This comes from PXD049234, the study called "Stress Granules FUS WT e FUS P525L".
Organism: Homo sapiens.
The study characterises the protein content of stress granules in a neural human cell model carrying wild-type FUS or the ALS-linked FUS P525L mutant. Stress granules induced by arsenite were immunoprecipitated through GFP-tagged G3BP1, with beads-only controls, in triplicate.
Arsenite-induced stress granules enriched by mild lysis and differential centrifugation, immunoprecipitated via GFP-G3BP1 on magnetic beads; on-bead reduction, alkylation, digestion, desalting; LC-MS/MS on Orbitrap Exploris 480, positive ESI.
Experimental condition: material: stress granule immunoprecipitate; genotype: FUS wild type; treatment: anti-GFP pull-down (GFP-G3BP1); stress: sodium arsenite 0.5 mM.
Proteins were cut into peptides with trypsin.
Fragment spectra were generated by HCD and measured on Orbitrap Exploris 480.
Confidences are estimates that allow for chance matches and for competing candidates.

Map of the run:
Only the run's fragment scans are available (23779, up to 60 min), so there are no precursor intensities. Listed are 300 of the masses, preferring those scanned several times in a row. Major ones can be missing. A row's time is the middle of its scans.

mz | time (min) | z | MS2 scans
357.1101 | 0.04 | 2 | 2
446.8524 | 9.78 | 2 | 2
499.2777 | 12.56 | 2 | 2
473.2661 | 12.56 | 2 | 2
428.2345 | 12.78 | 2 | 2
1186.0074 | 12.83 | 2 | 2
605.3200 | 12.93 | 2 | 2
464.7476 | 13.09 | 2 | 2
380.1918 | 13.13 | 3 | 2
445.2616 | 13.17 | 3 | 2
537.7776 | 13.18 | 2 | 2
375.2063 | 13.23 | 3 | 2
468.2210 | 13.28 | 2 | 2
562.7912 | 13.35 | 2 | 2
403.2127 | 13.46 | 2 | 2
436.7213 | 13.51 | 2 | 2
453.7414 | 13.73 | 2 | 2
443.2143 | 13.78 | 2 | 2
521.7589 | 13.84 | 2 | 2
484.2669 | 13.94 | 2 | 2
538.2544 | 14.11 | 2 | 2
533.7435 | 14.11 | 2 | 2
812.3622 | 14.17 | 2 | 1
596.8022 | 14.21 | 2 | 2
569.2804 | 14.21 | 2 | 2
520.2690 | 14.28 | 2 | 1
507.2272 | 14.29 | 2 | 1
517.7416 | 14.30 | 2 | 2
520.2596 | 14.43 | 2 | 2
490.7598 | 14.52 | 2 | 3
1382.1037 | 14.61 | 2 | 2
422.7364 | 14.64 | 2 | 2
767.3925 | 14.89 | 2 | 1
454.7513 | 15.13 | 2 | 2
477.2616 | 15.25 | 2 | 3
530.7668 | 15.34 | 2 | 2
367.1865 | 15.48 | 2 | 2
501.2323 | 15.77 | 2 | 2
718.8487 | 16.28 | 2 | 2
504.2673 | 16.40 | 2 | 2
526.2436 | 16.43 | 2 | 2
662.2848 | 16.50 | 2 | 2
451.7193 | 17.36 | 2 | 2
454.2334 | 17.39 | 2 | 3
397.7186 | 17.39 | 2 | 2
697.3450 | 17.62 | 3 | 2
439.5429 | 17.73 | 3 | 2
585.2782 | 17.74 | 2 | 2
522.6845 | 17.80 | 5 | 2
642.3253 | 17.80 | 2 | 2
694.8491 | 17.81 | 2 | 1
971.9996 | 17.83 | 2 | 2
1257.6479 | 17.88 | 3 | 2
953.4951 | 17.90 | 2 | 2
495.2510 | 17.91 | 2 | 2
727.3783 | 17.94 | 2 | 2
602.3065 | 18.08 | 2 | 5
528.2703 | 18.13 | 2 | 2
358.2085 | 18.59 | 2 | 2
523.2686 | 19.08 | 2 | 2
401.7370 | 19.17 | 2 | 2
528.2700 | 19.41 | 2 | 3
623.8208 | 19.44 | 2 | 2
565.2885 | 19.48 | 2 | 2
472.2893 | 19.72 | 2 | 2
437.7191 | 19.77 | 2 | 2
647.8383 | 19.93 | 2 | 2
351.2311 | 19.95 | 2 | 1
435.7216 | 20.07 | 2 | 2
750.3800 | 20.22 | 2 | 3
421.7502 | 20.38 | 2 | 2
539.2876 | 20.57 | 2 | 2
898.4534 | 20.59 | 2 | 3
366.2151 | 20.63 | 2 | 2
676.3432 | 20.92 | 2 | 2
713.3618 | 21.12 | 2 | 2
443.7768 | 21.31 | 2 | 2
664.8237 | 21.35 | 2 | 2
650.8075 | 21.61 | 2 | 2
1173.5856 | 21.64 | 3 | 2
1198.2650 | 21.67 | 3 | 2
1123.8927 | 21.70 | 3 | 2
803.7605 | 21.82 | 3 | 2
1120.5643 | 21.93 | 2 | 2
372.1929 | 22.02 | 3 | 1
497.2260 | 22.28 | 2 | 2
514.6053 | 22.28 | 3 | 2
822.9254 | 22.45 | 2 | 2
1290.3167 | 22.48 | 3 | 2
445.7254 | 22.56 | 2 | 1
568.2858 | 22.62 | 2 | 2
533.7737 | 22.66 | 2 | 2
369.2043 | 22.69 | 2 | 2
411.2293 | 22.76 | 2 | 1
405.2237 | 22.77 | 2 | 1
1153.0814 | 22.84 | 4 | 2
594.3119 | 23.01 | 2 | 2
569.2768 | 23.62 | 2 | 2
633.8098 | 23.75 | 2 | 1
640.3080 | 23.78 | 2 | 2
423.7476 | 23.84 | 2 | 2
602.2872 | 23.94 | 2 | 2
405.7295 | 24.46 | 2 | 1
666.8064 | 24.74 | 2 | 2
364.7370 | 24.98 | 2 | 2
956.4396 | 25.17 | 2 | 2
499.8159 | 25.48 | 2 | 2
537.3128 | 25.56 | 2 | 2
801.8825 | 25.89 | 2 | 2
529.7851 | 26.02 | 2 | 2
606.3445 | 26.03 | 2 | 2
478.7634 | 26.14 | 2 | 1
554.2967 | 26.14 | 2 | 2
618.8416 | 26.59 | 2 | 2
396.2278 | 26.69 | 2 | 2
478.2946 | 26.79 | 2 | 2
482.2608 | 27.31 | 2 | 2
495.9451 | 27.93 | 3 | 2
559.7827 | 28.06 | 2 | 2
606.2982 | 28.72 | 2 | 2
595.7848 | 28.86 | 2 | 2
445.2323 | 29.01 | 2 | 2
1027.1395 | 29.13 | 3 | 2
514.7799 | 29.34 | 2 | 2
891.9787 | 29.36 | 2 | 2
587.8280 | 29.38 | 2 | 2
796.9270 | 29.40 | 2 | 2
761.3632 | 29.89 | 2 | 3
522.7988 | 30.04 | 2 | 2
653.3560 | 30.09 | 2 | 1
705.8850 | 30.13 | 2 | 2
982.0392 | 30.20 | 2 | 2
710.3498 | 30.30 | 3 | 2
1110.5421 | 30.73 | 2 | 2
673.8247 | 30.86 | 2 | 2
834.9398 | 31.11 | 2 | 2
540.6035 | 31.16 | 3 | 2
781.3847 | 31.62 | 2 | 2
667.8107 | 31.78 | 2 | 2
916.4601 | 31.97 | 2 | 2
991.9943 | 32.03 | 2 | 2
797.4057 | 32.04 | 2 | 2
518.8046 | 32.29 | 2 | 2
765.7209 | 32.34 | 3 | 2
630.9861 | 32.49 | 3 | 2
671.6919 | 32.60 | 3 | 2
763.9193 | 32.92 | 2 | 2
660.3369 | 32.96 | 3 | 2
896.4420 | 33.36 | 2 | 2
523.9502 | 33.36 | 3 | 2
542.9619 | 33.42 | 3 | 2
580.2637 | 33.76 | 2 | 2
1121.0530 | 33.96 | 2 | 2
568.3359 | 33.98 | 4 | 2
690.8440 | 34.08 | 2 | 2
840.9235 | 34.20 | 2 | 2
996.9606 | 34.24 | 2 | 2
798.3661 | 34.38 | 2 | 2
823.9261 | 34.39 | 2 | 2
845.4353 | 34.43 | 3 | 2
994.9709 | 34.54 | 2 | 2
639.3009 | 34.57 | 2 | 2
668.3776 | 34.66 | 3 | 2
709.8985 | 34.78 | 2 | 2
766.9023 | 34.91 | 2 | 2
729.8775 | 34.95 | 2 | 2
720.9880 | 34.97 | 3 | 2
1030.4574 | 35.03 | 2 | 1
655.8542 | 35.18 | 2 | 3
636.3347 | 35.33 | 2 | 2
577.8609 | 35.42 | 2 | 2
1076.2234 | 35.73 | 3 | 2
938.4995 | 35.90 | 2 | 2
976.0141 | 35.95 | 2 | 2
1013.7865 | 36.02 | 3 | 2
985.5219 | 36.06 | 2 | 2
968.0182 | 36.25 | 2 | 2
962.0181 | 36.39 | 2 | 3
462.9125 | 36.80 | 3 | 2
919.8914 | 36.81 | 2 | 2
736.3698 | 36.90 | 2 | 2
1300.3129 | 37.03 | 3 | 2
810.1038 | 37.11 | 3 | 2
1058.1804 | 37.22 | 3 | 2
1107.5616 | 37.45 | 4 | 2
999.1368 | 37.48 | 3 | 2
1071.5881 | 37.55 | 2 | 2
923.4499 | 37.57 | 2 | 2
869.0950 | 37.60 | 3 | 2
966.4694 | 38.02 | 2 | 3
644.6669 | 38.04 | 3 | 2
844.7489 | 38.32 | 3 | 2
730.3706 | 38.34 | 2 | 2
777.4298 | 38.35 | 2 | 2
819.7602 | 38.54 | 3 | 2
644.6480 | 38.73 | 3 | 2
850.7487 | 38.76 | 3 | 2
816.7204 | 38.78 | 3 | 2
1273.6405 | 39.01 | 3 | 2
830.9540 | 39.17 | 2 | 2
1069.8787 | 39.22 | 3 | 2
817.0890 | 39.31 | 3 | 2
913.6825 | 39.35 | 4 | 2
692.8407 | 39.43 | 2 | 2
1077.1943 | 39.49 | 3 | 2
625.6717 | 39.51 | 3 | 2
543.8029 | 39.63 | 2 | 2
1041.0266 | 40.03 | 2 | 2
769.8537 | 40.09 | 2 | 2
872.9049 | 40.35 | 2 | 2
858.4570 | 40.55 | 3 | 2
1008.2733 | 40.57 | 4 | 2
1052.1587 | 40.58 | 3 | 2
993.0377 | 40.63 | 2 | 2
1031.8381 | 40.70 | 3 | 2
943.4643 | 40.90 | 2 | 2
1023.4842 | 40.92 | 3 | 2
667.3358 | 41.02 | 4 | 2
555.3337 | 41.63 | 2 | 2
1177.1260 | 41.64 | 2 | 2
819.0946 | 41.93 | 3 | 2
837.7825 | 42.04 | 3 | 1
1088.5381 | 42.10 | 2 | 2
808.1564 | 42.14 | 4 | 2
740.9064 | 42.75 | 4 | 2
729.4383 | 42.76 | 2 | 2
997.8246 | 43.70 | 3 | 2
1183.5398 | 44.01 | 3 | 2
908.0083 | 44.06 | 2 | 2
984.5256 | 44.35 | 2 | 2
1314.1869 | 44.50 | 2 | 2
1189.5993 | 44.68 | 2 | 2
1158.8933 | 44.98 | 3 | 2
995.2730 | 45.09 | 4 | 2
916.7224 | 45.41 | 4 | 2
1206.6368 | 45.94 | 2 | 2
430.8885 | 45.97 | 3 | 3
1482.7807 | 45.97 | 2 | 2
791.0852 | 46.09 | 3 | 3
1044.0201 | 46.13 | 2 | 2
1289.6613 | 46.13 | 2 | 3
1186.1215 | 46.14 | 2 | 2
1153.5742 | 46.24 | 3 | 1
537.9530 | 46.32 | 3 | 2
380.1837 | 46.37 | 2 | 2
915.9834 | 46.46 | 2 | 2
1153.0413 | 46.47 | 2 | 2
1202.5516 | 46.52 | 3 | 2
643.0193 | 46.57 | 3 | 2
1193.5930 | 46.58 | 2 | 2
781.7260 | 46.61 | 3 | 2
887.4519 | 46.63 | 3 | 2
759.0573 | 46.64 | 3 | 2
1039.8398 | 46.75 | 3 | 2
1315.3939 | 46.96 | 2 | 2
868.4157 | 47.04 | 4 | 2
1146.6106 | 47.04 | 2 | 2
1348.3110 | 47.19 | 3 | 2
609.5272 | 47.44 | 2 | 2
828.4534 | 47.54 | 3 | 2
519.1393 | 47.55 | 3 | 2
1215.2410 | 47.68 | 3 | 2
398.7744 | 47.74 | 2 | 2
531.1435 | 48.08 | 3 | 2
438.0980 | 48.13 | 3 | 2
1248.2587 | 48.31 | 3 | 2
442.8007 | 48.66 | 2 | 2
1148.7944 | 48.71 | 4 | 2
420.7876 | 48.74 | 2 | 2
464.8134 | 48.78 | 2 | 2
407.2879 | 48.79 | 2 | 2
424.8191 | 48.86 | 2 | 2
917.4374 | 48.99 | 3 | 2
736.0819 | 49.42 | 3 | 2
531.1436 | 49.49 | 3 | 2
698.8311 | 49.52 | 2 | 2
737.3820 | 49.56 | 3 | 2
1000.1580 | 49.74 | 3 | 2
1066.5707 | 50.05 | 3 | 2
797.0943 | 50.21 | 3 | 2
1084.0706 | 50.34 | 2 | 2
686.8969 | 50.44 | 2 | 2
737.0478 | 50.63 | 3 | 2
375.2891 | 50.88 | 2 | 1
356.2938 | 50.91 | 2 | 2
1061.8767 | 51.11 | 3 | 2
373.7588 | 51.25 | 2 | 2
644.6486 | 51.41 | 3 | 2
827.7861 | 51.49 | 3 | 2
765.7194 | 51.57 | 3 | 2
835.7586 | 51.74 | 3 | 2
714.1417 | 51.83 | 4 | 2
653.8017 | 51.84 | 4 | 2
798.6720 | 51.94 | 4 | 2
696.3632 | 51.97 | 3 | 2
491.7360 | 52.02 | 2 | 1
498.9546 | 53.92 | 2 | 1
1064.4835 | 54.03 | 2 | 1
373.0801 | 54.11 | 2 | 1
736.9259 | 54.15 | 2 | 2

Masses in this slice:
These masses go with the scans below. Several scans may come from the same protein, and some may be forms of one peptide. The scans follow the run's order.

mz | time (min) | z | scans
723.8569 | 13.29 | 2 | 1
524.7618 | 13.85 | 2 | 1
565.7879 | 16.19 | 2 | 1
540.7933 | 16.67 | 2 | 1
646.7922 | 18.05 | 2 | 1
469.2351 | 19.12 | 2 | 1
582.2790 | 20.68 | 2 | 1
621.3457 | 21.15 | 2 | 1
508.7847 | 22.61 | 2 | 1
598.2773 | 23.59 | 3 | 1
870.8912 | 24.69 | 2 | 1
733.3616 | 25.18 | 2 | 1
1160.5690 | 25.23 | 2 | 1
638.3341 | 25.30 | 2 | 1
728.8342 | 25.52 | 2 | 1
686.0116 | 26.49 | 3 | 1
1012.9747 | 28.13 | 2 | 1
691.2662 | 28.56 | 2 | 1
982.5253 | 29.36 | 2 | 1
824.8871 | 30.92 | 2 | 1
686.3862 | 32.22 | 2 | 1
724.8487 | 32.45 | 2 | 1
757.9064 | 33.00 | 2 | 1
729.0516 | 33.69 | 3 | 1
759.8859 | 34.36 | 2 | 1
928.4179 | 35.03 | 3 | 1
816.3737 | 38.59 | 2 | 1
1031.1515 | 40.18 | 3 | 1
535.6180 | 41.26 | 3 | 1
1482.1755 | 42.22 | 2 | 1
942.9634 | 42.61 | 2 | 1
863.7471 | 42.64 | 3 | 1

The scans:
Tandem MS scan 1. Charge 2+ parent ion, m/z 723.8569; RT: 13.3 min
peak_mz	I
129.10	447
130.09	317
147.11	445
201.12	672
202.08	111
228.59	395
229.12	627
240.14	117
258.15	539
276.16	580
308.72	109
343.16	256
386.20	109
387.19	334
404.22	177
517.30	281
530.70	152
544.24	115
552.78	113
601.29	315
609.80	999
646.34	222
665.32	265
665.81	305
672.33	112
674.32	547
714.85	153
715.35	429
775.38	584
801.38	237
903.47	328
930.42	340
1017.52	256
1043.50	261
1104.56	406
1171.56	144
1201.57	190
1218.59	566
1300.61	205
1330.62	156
Identified fragments: 129.10 = y1-H2O+; 130.09 = y1-NH3+; 147.11 = y1+; 201.12 = a2+; 202.08 = int(NS); 229.12 = b2+; 258.15 = y2-H2O+; 276.16 = y2+; 343.16 = b3+; 386.20 = y3-H2O+; 387.19 = y3-NH3+; 404.22 = y3+; 517.30 = y4+; 544.24 = b5+; 552.78 = y9++; 601.29 = y10-NH3++; 609.80 = y10++; 646.34 = y5+; 665.32 = y11-H2O++; 665.81 = y11-NH3++; 672.33 = b6+; 674.32 = y11++; 714.85 = precursor-H2O++; 715.35 = precursor-NH3++; 775.38 = y6+; 801.38 = b7+; 903.47 = y7+; 930.42 = b8+; 1017.52 = y8+; 1043.50 = b9+; 1104.56 = y9+; 1171.56 = b10+; 1201.57 = y10-NH3+; 1218.59 = y10+; 1300.61 = b11+; 1330.62 = y11-NH3+
Shortlist: {"VENSNKEEIQEK": "99%"}

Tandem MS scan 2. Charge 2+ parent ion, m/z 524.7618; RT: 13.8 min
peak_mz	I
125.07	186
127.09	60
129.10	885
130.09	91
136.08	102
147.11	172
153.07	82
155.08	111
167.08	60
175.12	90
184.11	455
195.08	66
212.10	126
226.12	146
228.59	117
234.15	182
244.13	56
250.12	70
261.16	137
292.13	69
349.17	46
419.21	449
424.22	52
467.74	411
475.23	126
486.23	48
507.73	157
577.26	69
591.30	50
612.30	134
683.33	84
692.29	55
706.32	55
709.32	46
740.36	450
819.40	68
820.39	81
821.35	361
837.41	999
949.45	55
Identified fragments: 129.10 = y1-H2O+; 130.09 = y1-NH3+; 147.11 = y1+; 234.15 = y2+; 349.17 = y3+; 475.23 = y8++; 591.30 = y5+; 706.32 = y6+; 821.35 = y7+; 949.45 = y8+
Shortlist: {"VKDDLEDSK": "99%"}

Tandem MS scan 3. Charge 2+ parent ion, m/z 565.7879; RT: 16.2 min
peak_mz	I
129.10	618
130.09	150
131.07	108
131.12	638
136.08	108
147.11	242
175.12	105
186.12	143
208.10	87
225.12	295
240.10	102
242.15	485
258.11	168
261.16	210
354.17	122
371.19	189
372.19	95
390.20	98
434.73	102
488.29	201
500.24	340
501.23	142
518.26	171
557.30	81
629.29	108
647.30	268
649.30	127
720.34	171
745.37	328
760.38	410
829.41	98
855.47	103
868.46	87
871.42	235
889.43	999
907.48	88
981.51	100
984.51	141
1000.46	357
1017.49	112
Identified fragments: 129.10 = y1-H2O+; 130.09 = y1-NH3+; 147.11 = y1+; 225.12 = b2-NH3+; 240.10 = int(QE-H2O); 242.15 = b2+; 258.11 = int(QE); 261.16 = y2+; 354.17 = b3-NH3+; 371.19 = b3+; 372.19 = y3-H2O+; 390.20 = y3+; 500.24 = y4-H2O+; 501.23 = y4-NH3+; 518.26 = y4+; 629.29 = y5-H2O+; 647.30 = y5+; 760.38 = y6+; 871.42 = y7-H2O+; 889.43 = y7+; 1000.46 = y8-NH3+; 1017.49 = y8+
Shortlist: {"LQELEQENK": "99%"}

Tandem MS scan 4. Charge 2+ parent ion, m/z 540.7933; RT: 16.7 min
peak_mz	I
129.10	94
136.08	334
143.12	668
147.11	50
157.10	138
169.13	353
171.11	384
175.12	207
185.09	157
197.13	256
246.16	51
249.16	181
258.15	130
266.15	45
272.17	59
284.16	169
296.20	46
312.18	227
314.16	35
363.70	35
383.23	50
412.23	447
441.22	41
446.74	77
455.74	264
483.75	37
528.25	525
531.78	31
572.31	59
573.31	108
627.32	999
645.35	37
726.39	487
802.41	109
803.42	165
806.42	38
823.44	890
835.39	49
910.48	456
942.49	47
Identified fragments: 143.12 = a2+; 157.10 = int(SP-CO); 169.13 = int(PV-CO); 171.11 = b2+; 175.12 = y1+; 185.09 = int(SP); 197.13 = int(PV); 258.15 = b3+; 266.15 = int(SPV-H2O); 284.16 = int(SPV); 296.20 = int(PVV); 312.18 = y2+; 314.16 = y5++; 363.70 = y6++; 383.23 = int(SPVV); 412.23 = y7++; 441.22 = y3+; 446.74 = y8-H2O++; 455.74 = y8++; 528.25 = y4+; 627.32 = y5+; 726.39 = y6+; 806.42 = y7-NH3+; 823.44 = y7+; 910.48 = y8+
Shortlist: {"GISPVVSEHR": "99%"}

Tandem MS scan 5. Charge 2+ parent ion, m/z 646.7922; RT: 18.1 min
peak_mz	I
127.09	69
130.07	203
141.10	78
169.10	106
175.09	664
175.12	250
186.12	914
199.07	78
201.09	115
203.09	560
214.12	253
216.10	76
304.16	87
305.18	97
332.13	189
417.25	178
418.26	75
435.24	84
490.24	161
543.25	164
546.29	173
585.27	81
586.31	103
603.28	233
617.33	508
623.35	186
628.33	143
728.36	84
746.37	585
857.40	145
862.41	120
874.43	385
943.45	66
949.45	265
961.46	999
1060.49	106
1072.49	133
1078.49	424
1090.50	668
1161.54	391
Identified fragments: 175.09 = a2+; 175.12 = y1+; 201.09 = int(AE); 203.09 = b2+; 216.10 = int(SQ); 304.16 = y2+; 332.13 = b3+; 417.25 = y3+; 546.29 = y4+; 617.33 = y5+; 728.36 = y6-H2O+; 746.37 = y6+; 857.40 = y7-NH3+; 874.43 = y7+; 943.45 = y8-H2O+; 961.46 = y8+; 1072.49 = y9-H2O+; 1090.50 = y9+; 1161.54 = y10+
Shortlist: {"MAESQEAELER": "99%"}
Likely also present: NVESGEEELASK, 2+, precursor 646.30. Ions: 214.12 = b2+; 305.18 = y3+; 862.41 = y8+; 949.45 = y9+; 1078.49 = y10+

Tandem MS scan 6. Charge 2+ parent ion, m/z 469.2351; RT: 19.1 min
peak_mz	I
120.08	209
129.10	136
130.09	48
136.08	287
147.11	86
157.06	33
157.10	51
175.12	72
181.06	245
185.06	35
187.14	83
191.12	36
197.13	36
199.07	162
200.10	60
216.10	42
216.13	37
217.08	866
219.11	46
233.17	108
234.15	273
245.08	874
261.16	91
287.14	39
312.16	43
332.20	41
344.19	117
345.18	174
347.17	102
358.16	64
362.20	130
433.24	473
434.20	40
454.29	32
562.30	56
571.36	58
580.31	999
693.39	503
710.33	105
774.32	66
Identified fragments: 120.08 = imm. F; 129.10 = y1-H2O+; 130.09 = y1-NH3+; 147.11 = y1+; 191.12 = int(FA-CO); 200.10 = int(AQ); 216.10 = int(QS); 216.13 = y2-H2O+; 217.08 = a2+; 219.11 = int(FA); 233.17 = int(IF-CO); 234.15 = y2+; 245.08 = b2+; 261.16 = int(IF); 287.14 = int(AQS); 332.20 = int(IFA); 344.19 = y3-H2O+; 345.18 = y3-NH3+; 347.17 = int(FAQ); 358.16 = b3+; 362.20 = y3+; 433.24 = y4+; 434.20 = int(FAQS); 562.30 = y5-H2O+; 580.31 = y5+; 693.39 = y6+; 774.32 = b7-NH3+
Shortlist: {"DEIFAQSK": "99%"}

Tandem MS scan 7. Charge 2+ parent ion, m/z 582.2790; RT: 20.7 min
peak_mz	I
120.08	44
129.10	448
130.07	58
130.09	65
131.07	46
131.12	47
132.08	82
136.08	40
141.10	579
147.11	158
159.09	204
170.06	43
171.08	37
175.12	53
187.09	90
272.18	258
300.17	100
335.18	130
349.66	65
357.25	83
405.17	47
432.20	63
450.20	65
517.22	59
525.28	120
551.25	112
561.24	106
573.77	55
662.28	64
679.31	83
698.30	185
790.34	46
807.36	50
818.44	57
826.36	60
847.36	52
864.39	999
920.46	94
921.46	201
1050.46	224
Identified fragments: 129.10 = y1-H2O+; 130.09 = y1-NH3+; 147.11 = y1+; 159.09 = imm. W; 272.18 = a2+; 300.17 = b2+; 335.18 = y3+; 450.20 = y4+; 517.22 = y9-NH3++; 551.25 = y5+; 573.77 = precursor-NH3++; 662.28 = y6-NH3+; 679.31 = y6+; 790.34 = y7-NH3+; 807.36 = y7+; 847.36 = y8-NH3+; 864.39 = y8+; 1050.46 = y9+
Shortlist: {"IWGQQTDGMK": "99%"}

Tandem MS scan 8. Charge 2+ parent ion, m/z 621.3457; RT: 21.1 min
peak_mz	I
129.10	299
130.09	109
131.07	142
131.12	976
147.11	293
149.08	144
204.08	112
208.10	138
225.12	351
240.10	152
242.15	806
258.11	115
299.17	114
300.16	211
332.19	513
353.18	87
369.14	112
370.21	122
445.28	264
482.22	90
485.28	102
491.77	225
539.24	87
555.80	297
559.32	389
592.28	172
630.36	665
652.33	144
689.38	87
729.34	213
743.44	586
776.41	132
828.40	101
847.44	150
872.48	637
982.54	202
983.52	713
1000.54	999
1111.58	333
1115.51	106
Identified fragments: 129.10 = y1-H2O+; 130.09 = y1-NH3+; 147.11 = y1+; 225.12 = b2-NH3+; 240.10 = int(QE-H2O); 242.15 = b2+; 258.11 = int(QE); 299.17 = int(LAN); 332.19 = y3+; 353.18 = b3-NH3+; 370.21 = b3+; 445.28 = y4+; 482.22 = b4-NH3+; 491.77 = y9-H2O++; 555.80 = y10-H2O++; 559.32 = y5+; 630.36 = y6+; 743.44 = y7+; 872.48 = y8+; 982.54 = y9-H2O+; 983.52 = y9-NH3+; 1000.54 = y9+; 1111.58 = y10-NH3+
Shortlist: {"LQQELANIGQK": "99%"}

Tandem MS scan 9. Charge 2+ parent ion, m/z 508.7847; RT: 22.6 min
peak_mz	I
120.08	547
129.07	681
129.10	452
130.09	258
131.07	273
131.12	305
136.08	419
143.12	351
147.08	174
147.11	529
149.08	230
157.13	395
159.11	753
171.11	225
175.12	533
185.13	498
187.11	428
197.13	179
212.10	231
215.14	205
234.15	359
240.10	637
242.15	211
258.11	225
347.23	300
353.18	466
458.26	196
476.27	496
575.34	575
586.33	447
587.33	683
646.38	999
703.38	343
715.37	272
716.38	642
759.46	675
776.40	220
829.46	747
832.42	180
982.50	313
Identified fragments: 129.10 = y1-H2O+; 130.09 = y1-NH3+; 147.11 = y1+; 234.15 = y2+; 240.10 = b2-H2O+; 258.11 = b2+; 347.23 = y3+; 353.18 = b3-H2O+; 458.26 = y4-H2O+; 476.27 = y4+; 575.34 = y5+; 646.38 = y6+; 759.46 = y7+
Shortlist: {"EQLAVELSK": "99%"}

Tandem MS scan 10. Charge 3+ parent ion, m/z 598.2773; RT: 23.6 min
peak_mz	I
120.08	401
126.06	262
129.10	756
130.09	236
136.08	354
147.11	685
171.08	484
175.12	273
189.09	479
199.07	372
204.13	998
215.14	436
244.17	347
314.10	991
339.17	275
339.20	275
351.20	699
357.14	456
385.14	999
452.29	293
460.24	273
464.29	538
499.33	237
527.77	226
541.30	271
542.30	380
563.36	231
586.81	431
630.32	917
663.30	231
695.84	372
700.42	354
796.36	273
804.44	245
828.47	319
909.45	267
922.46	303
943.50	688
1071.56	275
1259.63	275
Identified fragments: 120.08 = imm. F; 129.10 = y1-H2O+; 130.09 = y1-NH3+; 147.11 = y1+; 189.09 = a2+; 199.07 = b2-H2O+; 204.13 = y2+; 314.10 = b3-H2O+; 351.20 = y3+; 385.14 = b4-H2O+; 464.29 = y4+; 527.77 = y9-NH3++; 563.36 = y5+; 586.81 = y10++; 630.32 = y11++; 695.84 = y12++; 700.42 = y6+; 828.47 = y7+; 943.50 = y8+; 1071.56 = y9+; 1259.63 = y11+
Shortlist: {"ESDAMSTQDQHVLFGK": "99%"}

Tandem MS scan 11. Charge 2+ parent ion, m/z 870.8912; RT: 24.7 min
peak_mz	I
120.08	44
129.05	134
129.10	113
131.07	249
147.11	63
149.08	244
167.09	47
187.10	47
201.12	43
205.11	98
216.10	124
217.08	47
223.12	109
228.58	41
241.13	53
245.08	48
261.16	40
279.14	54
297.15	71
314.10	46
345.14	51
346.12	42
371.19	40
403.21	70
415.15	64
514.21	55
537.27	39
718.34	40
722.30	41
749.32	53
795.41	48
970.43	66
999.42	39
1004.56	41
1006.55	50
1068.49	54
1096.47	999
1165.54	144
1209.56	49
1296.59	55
Identified fragments: 201.12 = b2+; 346.12 = int(TDE); 403.21 = y3+; 514.21 = b5-H2O+; 749.32 = y7+; 999.42 = y9+; 1096.47 = y10+; 1209.56 = y11+; 1296.59 = y12+
Shortlist: {"VTDESIPSYSGSDMPR": "90%"}
Likely also present: SQEEPKDTFEHDPSESIDEFNK, 3+, precursor 870.05. Ions: 147.11 = y1+; 216.10 = b2+; 261.16 = y2+; 345.14 = b3+; 537.27 = y4+; 1068.49 = y9+; 1165.54 = y10+

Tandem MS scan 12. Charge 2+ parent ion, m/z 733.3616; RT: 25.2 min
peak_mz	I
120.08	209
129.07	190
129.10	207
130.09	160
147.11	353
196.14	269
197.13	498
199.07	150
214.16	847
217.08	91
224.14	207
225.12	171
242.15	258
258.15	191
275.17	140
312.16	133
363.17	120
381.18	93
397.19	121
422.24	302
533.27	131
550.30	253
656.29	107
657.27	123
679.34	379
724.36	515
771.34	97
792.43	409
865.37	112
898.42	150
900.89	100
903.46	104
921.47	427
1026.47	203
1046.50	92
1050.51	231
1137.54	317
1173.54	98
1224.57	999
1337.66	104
Identified fragments: 120.08 = imm. F; 129.10 = y1-H2O+; 130.09 = y1-NH3+; 147.11 = y1+; 199.07 = int(SE-H2O); 214.16 = a2+; 217.08 = int(SE); 224.14 = b2-H2O+; 225.12 = b2-NH3+; 242.15 = b2+; 258.15 = y2-NH3+; 275.17 = y2+; 312.16 = b3-NH3+; 422.24 = y3+; 533.27 = y4-NH3+; 550.30 = y4+; 656.29 = b6-H2O+; 657.27 = b6-NH3+; 679.34 = y5+; 724.36 = precursor-H2O++; 792.43 = y6+; 898.42 = b8-H2O+; 903.46 = y7-H2O+; 921.47 = y7+; 1026.47 = b9-H2O+; 1050.51 = y8+; 1137.54 = y9+; 1173.54 = b10-H2O+; 1224.57 = y10+; 1337.66 = y11+
Shortlist: {"QLSSEELEQFQK": "99%"}

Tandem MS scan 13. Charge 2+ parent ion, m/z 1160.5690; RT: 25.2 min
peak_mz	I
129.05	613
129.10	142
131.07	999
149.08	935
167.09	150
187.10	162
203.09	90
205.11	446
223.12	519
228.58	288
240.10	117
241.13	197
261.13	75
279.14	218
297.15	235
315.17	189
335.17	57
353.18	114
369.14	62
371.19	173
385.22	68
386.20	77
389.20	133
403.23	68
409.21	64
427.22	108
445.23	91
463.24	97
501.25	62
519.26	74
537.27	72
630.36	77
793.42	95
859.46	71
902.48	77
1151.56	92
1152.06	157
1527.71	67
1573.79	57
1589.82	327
Identified fragments: 129.10 = y1-H2O+; 240.10 = b2-H2O+; 369.14 = b3-H2O+; 385.22 = y3-H2O+; 386.20 = y3-NH3+; 403.23 = y3+; 630.36 = y5+; 793.42 = y6+; 859.46 = y14++; 1151.56 = precursor-H2O++; 1152.06 = precursor-NH3++; 1527.71 = b13+; 1589.82 = y13+
Shortlist: {"EQESEKPSQELLEYNIQQK": "90%"}

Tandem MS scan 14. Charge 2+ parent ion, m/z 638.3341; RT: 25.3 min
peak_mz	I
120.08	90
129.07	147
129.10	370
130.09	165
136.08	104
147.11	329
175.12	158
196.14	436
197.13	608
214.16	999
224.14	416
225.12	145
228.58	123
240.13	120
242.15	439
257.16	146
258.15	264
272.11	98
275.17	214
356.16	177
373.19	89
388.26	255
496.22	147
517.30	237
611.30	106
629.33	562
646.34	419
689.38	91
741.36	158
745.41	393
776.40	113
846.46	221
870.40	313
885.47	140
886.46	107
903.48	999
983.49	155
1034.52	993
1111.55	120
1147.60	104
Identified fragments: 129.10 = y1-H2O+; 130.09 = y1-NH3+; 147.11 = y1+; 214.16 = a2+; 224.14 = b2-H2O+; 225.12 = b2-NH3+; 242.15 = b2+; 257.16 = y2-H2O+; 258.15 = y2-NH3+; 275.17 = y2+; 356.16 = b3-NH3+; 373.19 = b3+; 388.26 = y3+; 517.30 = y4+; 629.33 = precursor-H2O++; 646.34 = y5+; 741.36 = b7-H2O+; 745.41 = y6+; 846.46 = y7+; 870.40 = b8-H2O+; 885.47 = y8-H2O+; 886.46 = y8-NH3+; 903.48 = y8+; 983.49 = b9-H2O+; 1034.52 = y9+; 1111.55 = b10-H2O+; 1147.60 = y10+
Shortlist: {"QLMGTVEELQK": "99%"}

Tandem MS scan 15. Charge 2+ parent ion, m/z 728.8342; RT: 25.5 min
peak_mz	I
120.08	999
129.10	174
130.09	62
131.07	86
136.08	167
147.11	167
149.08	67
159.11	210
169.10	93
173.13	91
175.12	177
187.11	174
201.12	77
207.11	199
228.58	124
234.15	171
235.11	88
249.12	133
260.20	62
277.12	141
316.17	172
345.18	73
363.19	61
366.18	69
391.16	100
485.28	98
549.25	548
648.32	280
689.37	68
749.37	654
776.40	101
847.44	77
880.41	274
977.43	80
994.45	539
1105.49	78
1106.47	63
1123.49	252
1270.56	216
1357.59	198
Identified fragments: 120.08 = imm. F; 129.10 = y1-H2O+; 130.09 = y1-NH3+; 147.11 = y1+; 159.11 = a2+; 169.10 = b2-H2O+; 173.13 = int(TV-CO); 187.11 = b2+; 201.12 = int(TV); 207.11 = int(SF-CO); 234.15 = y2+; 235.11 = int(SF); 249.12 = int(FE-CO); 277.12 = int(FE); 316.17 = b3-H2O+; 345.18 = y3-H2O+; 363.19 = y3+; 366.18 = y7-H2O++; 391.16 = int(FEN); 549.25 = y5+; 648.32 = y6+; 749.37 = y7+; 880.41 = y8+; 977.43 = y9-NH3+; 994.45 = y9+; 1105.49 = y10-H2O+; 1106.47 = y10-NH3+; 1123.49 = y10+; 1270.56 = y11+; 1357.59 = y12+
Shortlist: {"VSFENMTVGEESK": "99%"}

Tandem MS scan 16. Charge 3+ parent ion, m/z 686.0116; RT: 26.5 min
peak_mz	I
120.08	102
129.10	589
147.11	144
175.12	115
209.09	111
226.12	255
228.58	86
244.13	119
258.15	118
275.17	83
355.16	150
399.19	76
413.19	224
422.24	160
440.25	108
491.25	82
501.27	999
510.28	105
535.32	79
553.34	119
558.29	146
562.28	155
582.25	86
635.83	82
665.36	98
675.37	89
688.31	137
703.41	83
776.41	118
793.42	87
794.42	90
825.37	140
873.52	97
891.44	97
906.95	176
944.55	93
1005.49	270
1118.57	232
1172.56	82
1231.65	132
Identified fragments: 129.10 = y1-H2O+; 147.11 = y1+; 226.12 = b2-H2O+; 244.13 = b2+; 258.15 = y2-NH3+; 275.17 = y2+; 413.19 = b7++; 491.25 = y4+; 562.28 = y5+; 675.37 = y6+; 688.31 = b6+; 776.41 = y7+; 825.37 = b7+; 891.44 = y8+; 906.95 = y16++; 1005.49 = y9+; 1118.57 = y10+; 1231.65 = y11+
Shortlist: {"DKTDEVHLLNDTLASEQK": "99%"}

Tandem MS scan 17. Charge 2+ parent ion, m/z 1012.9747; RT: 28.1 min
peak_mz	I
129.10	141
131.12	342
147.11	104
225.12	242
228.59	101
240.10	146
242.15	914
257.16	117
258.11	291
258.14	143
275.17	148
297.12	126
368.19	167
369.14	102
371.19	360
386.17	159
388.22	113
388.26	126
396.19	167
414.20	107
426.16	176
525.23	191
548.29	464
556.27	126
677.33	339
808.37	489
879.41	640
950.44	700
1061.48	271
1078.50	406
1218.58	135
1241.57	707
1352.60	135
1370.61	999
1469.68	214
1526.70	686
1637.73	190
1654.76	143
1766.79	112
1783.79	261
Identified fragments: 129.10 = y1-H2O+; 147.11 = y1+; 225.12 = b2-NH3+; 240.10 = int(QE-H2O); 242.15 = b2+; 257.16 = y2-H2O+; 258.11 = int(QE); 258.14 = y2-NH3+; 275.17 = y2+; 371.19 = b3+; 386.17 = int(QEQ); 388.26 = y3+; 414.20 = int(EQGV); 548.29 = y4+; 556.27 = b5+; 677.33 = y5+; 808.37 = y6+; 879.41 = y7+; 950.44 = y8+; 1061.48 = y9-NH3+; 1078.50 = y9+; 1241.57 = y10+; 1352.60 = y11-H2O+; 1370.61 = y11+; 1469.68 = y12+; 1526.70 = y13+; 1637.73 = y14-NH3+; 1654.76 = y14+; 1783.79 = y15+
Shortlist: {"IQEQGVEYQAAMEC[Carbamidomethyl]LQK": "99%"}

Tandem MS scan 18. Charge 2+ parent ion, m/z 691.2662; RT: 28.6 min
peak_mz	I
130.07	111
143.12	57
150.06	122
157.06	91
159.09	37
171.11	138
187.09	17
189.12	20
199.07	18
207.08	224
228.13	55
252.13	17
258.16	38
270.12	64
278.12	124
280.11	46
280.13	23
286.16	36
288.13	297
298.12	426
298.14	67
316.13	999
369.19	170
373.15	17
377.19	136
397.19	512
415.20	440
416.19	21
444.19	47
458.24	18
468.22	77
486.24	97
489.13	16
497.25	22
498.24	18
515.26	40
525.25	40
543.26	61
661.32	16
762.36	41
Identified fragments: 489.13 = b4+; 661.32 = y5+; 762.36 = y6+
Shortlist: {"C[Pyro-carbamidomethyl]TEDMTEDELR": "35%", "another sequence or form": "65%"}

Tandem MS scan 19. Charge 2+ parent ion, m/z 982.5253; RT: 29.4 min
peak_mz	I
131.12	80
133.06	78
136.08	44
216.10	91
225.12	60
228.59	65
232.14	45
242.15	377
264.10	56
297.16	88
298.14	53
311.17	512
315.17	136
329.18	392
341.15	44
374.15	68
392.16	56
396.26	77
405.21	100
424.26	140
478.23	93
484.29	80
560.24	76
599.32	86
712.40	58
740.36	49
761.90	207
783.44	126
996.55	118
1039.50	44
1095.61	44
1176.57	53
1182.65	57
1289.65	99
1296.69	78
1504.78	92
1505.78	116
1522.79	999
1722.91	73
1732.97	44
Identified fragments: 216.10 = int(QS); 225.12 = b2-NH3+; 242.15 = b2+; 311.17 = b3-H2O+; 329.18 = b3+; 341.15 = int(PEN); 424.26 = b4-H2O+; 484.29 = y4+; 599.32 = y5+; 712.40 = y6+; 761.90 = y14++; 783.44 = y7+; 996.55 = y9+; 1095.61 = y10+; 1182.65 = y11+; 1296.69 = y12+; 1504.78 = y14-H2O+; 1505.78 = y14-H2O+ iso1; 1522.79 = y14+; 1722.91 = y16+
Shortlist: {"IQSIPENSVNVAIDHLSK": "99%"}

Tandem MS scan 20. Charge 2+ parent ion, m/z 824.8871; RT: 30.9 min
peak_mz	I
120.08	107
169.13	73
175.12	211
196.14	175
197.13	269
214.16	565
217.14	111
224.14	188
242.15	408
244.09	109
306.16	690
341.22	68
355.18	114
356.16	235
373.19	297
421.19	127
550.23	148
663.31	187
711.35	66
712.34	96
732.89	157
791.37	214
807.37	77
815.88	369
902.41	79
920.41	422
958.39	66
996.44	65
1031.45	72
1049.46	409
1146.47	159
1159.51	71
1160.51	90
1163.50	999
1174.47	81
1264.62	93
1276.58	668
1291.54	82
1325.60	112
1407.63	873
Identified fragments: 175.12 = y1+; 214.16 = a2+; 224.14 = b2-H2O+; 242.15 = b2+; 244.09 = int(NE); 306.16 = y2+; 355.18 = b3-H2O+; 356.16 = b3-NH3+; 373.19 = b3+; 421.19 = y3+; 550.23 = y4+; 663.31 = y5+; 711.35 = b6-H2O+; 712.34 = b6-NH3+; 791.37 = y6+; 815.88 = precursor-H2O++; 902.41 = y7-H2O+; 920.41 = y7+; 1031.45 = y8-H2O+; 1049.46 = y8+; 1146.47 = y9-NH3+; 1163.50 = y9+; 1276.58 = y10+; 1325.60 = b11-H2O+; 1407.63 = y11+
Shortlist: {"QLMLNEEQLEDMR": "99%"}

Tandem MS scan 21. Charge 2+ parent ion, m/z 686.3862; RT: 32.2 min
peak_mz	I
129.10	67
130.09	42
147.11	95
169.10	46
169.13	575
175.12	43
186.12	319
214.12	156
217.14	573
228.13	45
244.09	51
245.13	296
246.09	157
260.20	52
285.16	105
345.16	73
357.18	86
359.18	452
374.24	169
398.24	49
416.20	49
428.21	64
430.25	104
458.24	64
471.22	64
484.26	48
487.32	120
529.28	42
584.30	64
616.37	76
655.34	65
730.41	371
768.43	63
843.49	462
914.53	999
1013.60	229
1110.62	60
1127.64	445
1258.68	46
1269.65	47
Identified fragments: 129.10 = y1-H2O+; 130.09 = y1-NH3+; 147.11 = y1+; 186.12 = int(NV-CO); 214.12 = int(NV); 217.14 = a2+; 228.13 = int(IN); 244.09 = int(NE); 245.13 = b2+; 246.09 = int(MN); 260.20 = y2+; 285.16 = int(NVA); 345.16 = int(MNV); 357.18 = int(INE); 359.18 = b3+; 374.24 = y3+; 398.24 = int(NVAI); 416.20 = int(MNVA); 428.21 = int(AINE); 430.25 = a4+; 458.24 = b4+; 471.22 = int(NELN); 487.32 = y4+; 529.28 = b5+; 616.37 = y5+; 730.41 = y6+; 843.49 = y7+; 914.53 = y8+; 1013.60 = y9+; 1110.62 = y10-NH3+; 1127.64 = y10+; 1258.68 = y11+
Shortlist: {"LMNVAINELNIK": "99%"}

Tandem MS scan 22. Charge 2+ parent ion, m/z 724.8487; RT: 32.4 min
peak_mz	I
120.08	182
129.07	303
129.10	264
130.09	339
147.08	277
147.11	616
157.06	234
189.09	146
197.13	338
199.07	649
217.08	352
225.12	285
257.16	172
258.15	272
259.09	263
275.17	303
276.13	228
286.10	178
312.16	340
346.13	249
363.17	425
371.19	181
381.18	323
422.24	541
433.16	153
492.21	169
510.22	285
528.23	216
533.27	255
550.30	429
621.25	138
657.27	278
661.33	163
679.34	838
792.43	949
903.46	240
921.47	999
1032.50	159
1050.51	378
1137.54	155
Against scan 12, the neutral mass is about 17.03 Da lighter. Shared peaks include that scan's y2+, y3+, y4+, y5+, y6+, y7+, y8+ and y9+. Shifted by that mass: that scan's b2+ to 225.12.
Identified fragments: 120.08 = imm. F; 129.10 = y1-H2O+; 130.09 = y1-NH3+; 147.11 = y1+; 189.09 = int(SE-CO); 197.13 = a2+; 199.07 = int(SE-H2O); 217.08 = int(SE); 225.12 = b2+; 257.16 = y2-H2O+; 258.15 = y2-NH3+; 259.09 = int(EE); 275.17 = y2+; 276.13 = int(QF); 312.16 = b3+; 346.13 = int(SEE); 371.19 = int(LEQ); 381.18 = b4-H2O+; 422.24 = y3+; 433.16 = int(SSEE); 510.22 = b5-H2O+; 528.23 = b5+; 533.27 = y4-NH3+; 550.30 = y4+; 657.27 = b6+; 661.33 = y5-H2O+; 679.34 = y5+; 792.43 = y6+; 903.46 = y7-H2O+; 921.47 = y7+; 1032.50 = y8-H2O+; 1050.51 = y8+; 1137.54 = y9+
Shortlist: {"[Gln->pyro-Glu]-QLSSEELEQFQK": "99%"}

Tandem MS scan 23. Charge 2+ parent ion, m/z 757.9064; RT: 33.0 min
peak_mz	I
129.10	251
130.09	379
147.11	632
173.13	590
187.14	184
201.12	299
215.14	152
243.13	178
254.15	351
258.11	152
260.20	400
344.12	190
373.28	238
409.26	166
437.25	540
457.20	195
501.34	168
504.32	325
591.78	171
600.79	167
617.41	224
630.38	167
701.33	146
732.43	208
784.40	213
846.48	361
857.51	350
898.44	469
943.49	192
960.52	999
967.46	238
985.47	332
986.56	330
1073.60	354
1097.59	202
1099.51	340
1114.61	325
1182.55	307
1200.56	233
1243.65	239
Identified fragments: 129.10 = y1-H2O+; 130.09 = y1-NH3+; 147.11 = y1+; 254.15 = b3-H2O+; 260.20 = y2+; 501.34 = y4+; 630.38 = y5+; 857.51 = y7+; 1097.59 = y9-NH3+; 1114.61 = y9+; 1243.65 = y10+
Shortlist: {"GTLEQEVQELQLK": "98%"}

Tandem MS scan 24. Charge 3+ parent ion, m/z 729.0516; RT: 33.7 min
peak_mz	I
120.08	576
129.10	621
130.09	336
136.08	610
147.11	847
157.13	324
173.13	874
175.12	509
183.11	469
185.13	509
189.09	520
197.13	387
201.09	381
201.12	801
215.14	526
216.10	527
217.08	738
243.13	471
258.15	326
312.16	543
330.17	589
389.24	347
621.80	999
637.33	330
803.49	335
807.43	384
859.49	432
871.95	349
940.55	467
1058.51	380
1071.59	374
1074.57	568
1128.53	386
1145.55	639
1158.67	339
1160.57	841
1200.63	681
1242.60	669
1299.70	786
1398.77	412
Identified fragments: 129.10 = y1-H2O+; 130.09 = y1-NH3+; 147.11 = y1+; 173.13 = a2+; 183.11 = b2-H2O+; 189.09 = int(TS); 201.12 = b2+; 215.14 = int(EL-CO); 216.10 = int(SQ); 217.08 = int(SE); 243.13 = int(EL); 258.15 = y2-H2O+; 312.16 = b3-H2O+; 330.17 = b3+; 389.24 = y3+; 803.49 = y7+; 807.43 = y14++; 871.95 = y15++; 940.55 = y8+; 1071.59 = y9+; 1200.63 = y10+; 1299.70 = y11+; 1398.77 = y12+
Shortlist: {"ISELESQVVEMHTSLILEK": "99%"}

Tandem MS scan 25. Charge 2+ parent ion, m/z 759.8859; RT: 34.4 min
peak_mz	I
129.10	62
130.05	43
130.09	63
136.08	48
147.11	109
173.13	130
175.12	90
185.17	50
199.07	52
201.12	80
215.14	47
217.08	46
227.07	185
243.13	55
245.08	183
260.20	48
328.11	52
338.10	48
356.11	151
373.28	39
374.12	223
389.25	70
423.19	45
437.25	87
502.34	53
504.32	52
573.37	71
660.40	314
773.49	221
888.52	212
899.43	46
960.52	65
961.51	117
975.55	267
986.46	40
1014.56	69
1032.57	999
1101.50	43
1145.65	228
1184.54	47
Identified fragments: 173.13 = int(IS-CO); 175.12 = y1+; 201.12 = int(IS); 215.14 = int(LT); 217.08 = a2+; 227.07 = b2-H2O+; 243.13 = int(EL); 245.08 = b2+; 356.11 = b3-H2O+; 374.12 = b3+; 389.25 = y3+; 502.34 = y4+; 573.37 = y5+; 660.40 = y6+; 773.49 = y7+; 888.52 = y8+; 975.55 = y9+; 1014.56 = y10-H2O+; 1032.57 = y10+; 1145.65 = y11+
Shortlist: {"EDELGSDISALTLR": "99%"}

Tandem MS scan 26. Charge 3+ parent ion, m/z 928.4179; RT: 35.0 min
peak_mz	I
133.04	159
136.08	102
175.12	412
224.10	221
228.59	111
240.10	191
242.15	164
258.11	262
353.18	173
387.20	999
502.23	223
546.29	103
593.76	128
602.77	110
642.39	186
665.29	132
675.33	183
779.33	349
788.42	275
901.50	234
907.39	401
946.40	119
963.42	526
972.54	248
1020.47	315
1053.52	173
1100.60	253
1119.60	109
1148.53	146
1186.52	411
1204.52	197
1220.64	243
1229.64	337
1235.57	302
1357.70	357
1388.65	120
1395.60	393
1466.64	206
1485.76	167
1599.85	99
Identified fragments: 133.04 = imm. C(cam); 136.08 = imm. Y; 175.12 = y1+; 242.15 = int(QL); 353.18 = int(PGTP); 387.20 = y3+; 502.23 = y4+; 665.29 = y5+; 779.33 = y6+; 907.39 = y7+; 946.40 = b9-NH3+; 963.42 = b9+; 1020.47 = y8+; 1148.53 = y9+; 1186.52 = b12-H2O+; 1204.52 = b12+; 1235.57 = y10+; 1388.65 = b14+; 1395.60 = y11+; 1466.64 = y12+
Shortlist: {"YPGTPADFNPGSLAC[Carbamidomethyl]SQLQNYDPDR": "98%"}

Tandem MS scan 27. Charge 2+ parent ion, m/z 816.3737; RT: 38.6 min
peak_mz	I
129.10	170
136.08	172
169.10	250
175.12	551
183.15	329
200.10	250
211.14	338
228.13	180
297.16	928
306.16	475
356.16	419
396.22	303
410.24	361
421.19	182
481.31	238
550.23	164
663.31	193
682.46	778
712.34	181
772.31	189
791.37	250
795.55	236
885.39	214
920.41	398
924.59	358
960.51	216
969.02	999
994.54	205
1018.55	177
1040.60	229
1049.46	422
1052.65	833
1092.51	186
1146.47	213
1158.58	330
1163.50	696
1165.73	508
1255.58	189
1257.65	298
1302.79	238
Against scan 20, this peptide measures about 17.03 Da lighter. Shared peaks include scan 20's y2+, y3+, y4+, y5+, y6+, y7+, y8+ and y9+. Moved by the same mass: that scan's b3+ to 356.16.
Identified fragments: 175.12 = y1+; 306.16 = y2+; 356.16 = b3+; 421.19 = y3+; 550.23 = y4+; 663.31 = y5+; 712.34 = b6+; 791.37 = y6+; 920.41 = y7+; 1049.46 = y8+; 1146.47 = y9-NH3+; 1163.50 = y9+
Shortlist: {"[Gln->pyro-Glu]-QLMLNEEQLEDMR": "99%"}
Likely also present: LPAQVPMEYNHLQEIPIIALR, 3+, precursor 815.78. Ions: 211.14 = b2+; 410.24 = b4+; 682.46 = y6+; 795.55 = y7+; 924.59 = y8+; 1052.65 = y9+; 1165.73 = y10+; 1302.79 = y11+

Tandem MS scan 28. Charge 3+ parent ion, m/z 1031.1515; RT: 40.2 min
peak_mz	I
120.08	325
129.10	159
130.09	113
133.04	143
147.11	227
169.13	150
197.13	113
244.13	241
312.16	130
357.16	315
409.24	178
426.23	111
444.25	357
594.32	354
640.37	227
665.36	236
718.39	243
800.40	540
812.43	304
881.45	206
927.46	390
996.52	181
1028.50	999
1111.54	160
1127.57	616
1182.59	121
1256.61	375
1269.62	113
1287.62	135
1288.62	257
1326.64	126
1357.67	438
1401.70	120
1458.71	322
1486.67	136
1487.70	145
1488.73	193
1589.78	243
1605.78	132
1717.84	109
Identified fragments: 120.08 = imm. F; 129.10 = y1-H2O+; 130.09 = y1-NH3+; 133.04 = imm. C(cam); 147.11 = y1+; 169.13 = int(PV-CO); 197.13 = int(PV); 244.13 = b2+; 312.16 = int(PVD); 357.16 = int(PVC[Carbamidomethyl]); 409.24 = y3+; 426.23 = b4-H2O+; 444.25 = b4+; 594.32 = y5+; 640.37 = b6+; 665.36 = y6+; 800.40 = b7+; 812.43 = y7+; 927.46 = y8+; 996.52 = b9+; 1028.50 = y9+; 1111.54 = b10+; 1127.57 = y10+; 1182.59 = b11+; 1256.61 = y11+; 1269.62 = b12+; 1326.64 = b13+; 1357.67 = y12+; 1458.71 = y13+; 1486.67 = b14+; 1605.78 = y14+
Shortlist: {"KDSLPVC[Carbamidomethyl]PVDASGC[Carbamidomethyl]FTTEVTDFAGQYVK": "99%"}

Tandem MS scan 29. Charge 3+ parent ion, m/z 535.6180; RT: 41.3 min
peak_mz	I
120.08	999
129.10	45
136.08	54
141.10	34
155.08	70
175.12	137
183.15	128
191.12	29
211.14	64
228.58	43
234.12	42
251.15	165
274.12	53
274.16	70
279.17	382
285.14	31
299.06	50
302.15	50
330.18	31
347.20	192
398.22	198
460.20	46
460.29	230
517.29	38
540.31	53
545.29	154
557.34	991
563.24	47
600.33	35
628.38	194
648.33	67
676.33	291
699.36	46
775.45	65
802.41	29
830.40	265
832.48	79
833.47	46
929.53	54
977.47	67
Identified fragments: 120.08 = imm. F; 155.08 = int(PG); 175.12 = y1+; 183.15 = int(PL-CO); 211.14 = int(PL); 251.15 = b2+; 279.17 = y5++; 285.14 = int(HF); 302.15 = int(PGF); 330.18 = y3-NH3+; 347.20 = y3+; 398.22 = b3+; 460.29 = y4+; 517.29 = a4+; 540.31 = y5-NH3+; 545.29 = b4+; 557.34 = y5+; 563.24 = int(HFFM); 628.38 = y6+; 648.33 = a5+; 676.33 = b5+; 775.45 = y7+; 802.41 = a7+; 830.40 = b7+; 929.53 = y9+; 977.47 = b8+
Shortlist: {"LHFFMPGFAPLTAR": "99%"}

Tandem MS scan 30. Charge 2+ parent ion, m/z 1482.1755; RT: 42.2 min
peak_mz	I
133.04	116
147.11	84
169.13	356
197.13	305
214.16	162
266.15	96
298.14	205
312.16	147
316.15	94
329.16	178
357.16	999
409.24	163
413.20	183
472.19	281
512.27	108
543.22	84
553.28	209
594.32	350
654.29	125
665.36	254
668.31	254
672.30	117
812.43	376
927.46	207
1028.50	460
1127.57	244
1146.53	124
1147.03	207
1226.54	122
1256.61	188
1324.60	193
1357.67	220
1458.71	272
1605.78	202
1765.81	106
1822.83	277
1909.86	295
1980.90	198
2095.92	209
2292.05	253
Relative to scan 28, this peptide measures about 128.10 Da lighter. Recurring here: that scan's y7+, y8+, y9+, y10+, y11+, y12+, y13+ and y14+. Moved by the same mass: scan 28's b4+ to 316.15 (b3+ here), b6+ to 512.27 (b5+ here), b7+ to 672.30 (b6+ here).
Identified fragments: 133.04 = imm. C(cam); 147.11 = y1+; 169.13 = int(PV-CO); 197.13 = int(PV); 298.14 = b3-H2O+; 312.16 = int(PVD); 316.15 = b3+; 357.16 = int(PVC[Carbamidomethyl]); 409.24 = y3+; 413.20 = b4+; 472.19 = int(C[Carbamidomethyl]PVD); 512.27 = b5+; 553.28 = int(PVC[Carbamidomethyl]PV); 594.32 = y5+; 654.29 = b6-H2O+; 665.36 = y6+; 668.31 = int(PVC[Carbamidomethyl]PVD); 672.30 = b6+; 812.43 = y7+; 927.46 = y8+; 1028.50 = y9+; 1127.57 = y10+; 1146.53 = y21++; 1147.03 = y21++ iso1; 1226.54 = y22++; 1256.61 = y11+; 1324.60 = y24++; 1357.67 = y12+; 1458.71 = y13+; 1605.78 = y14+; 1765.81 = y15+; 1822.83 = y16+; 1909.86 = y17+; 1980.90 = y18+; 2095.92 = y19+; 2292.05 = y21+
Shortlist: {"DSLPVC[Carbamidomethyl]PVDASGC[Carbamidomethyl]FTTEVTDFAGQYVK": "99%"}

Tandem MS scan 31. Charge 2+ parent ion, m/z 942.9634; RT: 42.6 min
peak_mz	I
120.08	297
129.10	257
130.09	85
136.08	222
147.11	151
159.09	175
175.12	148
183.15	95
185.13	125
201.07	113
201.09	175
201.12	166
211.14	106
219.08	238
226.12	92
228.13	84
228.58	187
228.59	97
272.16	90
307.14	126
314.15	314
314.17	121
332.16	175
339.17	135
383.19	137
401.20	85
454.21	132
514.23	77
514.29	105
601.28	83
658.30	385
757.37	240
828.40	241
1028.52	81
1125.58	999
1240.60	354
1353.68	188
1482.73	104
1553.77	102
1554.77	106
Identified fragments: 120.08 = imm. F; 129.10 = y1-H2O+; 130.09 = y1-NH3+; 147.11 = y1+; 185.13 = int(IA); 201.07 = b2-H2O+; 201.09 = int(AE); 201.12 = int(SI); 219.08 = b2+; 228.13 = int(AVG); 272.16 = int(SIA); 307.14 = y2+; 314.15 = b3-H2O+; 314.17 = int(IAE); 332.16 = b3+; 401.20 = int(SIAE); 454.21 = y3+; 514.23 = b5-H2O+; 601.28 = y4+; 658.30 = y5+; 757.37 = y6+; 828.40 = y7+; 1028.52 = y9+; 1125.58 = y10+; 1240.60 = y11+; 1353.68 = y12+; 1482.73 = y13+; 1553.77 = y14+; 1554.77 = y14+ iso1
Shortlist: {"MSIAELDPSIAVGFFC[Carbamidomethyl]K": "99%"}

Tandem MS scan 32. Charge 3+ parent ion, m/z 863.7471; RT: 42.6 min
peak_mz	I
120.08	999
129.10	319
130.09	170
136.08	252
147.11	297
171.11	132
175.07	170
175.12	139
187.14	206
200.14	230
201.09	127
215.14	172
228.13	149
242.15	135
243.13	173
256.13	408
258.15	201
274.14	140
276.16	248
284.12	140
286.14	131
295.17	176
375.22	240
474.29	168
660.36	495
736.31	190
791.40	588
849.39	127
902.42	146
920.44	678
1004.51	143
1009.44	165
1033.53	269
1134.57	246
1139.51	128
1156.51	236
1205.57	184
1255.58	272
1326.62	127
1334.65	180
Identified fragments: 120.08 = imm. F; 129.10 = y1-H2O+; 130.09 = y1-NH3+; 147.11 = y1+; 171.11 = int(VA); 175.07 = b2+; 187.14 = int(TL-CO); 201.09 = int(AE); 215.14 = int(TL); 243.13 = int(LE); 256.13 = b3-H2O+; 258.15 = y2-H2O+; 274.14 = b3+; 276.16 = y2+; 286.14 = int(GEV); 375.22 = y3+; 474.29 = y4+; 660.36 = y6+; 791.40 = y7+; 902.42 = y8-H2O+; 920.44 = y8+; 1009.44 = b9+; 1033.53 = y9+; 1134.57 = y10+; 1156.51 = b10+; 1255.58 = b11+; 1326.62 = b12+; 1334.65 = y12+
Shortlist: {"SSVFDEDKTFVAETLEMGEVVEK": "99%"}

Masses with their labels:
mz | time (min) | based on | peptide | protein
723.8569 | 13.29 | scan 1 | VENSNKEEIQEK | AKAP9
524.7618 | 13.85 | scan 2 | VKDDLEDSK | AKAP9
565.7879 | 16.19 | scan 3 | LQELEQENK | AKAP9
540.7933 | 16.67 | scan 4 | GISPVVSEHR | ATXN2
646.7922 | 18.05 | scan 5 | MAESQEAELER | AKAP9
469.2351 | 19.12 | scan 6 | DEIFAQSK | MYH10
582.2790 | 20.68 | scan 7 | IWGQQTDGMK | AKAP9
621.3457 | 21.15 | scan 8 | LQQELANIGQK | AKAP9
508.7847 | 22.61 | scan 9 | EQLAVELSK | AKAP9
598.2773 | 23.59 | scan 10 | ESDAMSTQDQHVLFGK | AKAP9
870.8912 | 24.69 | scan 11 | VTDESIPSYSGSDMPR | AKAP9
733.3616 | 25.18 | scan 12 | QLSSEELEQFQK | IARS1
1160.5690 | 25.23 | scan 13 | EQESEKPSQELLEYNIQQK | AKAP9
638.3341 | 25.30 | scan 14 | QLMGTVEELQK | AKAP9
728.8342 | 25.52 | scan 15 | VSFENMTVGEESK | AKAP9
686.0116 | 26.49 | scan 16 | DKTDEVHLLNDTLASEQK | AKAP9
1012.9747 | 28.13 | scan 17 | IQEQGVEYQAAMEC[Carbamidomethyl]LQK | AKAP9
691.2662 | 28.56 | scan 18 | C[Pyro-carbamidomethyl]TEDMTEDELR (only a guess) | TARDBP, if the peptide is right
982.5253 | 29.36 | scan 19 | IQSIPENSVNVAIDHLSK | AKAP9
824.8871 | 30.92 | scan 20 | QLMLNEEQLEDMR | AKAP9
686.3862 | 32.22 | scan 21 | LMNVAINELNIK | AKAP9
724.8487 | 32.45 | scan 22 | [Gln->pyro-Glu]-QLSSEELEQFQK | IARS1
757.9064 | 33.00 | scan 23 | GTLEQEVQELQLK | AKAP9
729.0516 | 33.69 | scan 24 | ISELESQVVEMHTSLILEK | AKAP9
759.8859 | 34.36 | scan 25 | EDELGSDISALTLR | AKAP9
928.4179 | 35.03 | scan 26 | YPGTPADFNPGSLAC[Carbamidomethyl]SQLQNYDPDR | AKAP9
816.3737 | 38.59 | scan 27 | [Gln->pyro-Glu]-QLMLNEEQLEDMR | AKAP9
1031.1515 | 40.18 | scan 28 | KDSLPVC[Carbamidomethyl]PVDASGC[Carbamidomethyl]FTTEVTDFAGQYVK | IARS1
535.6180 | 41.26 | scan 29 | LHFFMPGFAPLTAR | TUBB3
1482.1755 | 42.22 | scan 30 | DSLPVC[Carbamidomethyl]PVDASGC[Carbamidomethyl]FTTEVTDFAGQYVK | IARS1
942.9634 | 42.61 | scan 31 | MSIAELDPSIAVGFFC[Carbamidomethyl]K | ATG4B
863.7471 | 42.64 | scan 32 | SSVFDEDKTFVAETLEMGEVVEK | AKAP9

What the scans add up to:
- Scans 1, 2, 3, 5, 7, 8, 9, 10, 11, 13, 14, 15, 16, 17, 19, 20, 21, 23, 24, 25, 26, 27 and 32: 22 peptides of A-kinase anchor protein 9 (AKAP9, Q99996). These scans cover residues 316-327, 396-406, 490-501, 614-624, 739-751, 874-882, 914-936, 1054-1066, 1280-1289, 1579-1591, 1790-1805, 1911-1919, 2244-2252, 2267-2282, 2359-2369, 2443-2460, 2594-2626, 3068-3084, 3111-3129, 3198-3215 and 3850-3874 of its 3907 residues.
- Scans 12, 22, 28 and 30: 3 peptides of Isoleucine--tRNA ligase, cytoplasmic (IARS1, P41252). These scans cover residues 344-371 and 918-929 of its 1262 residues.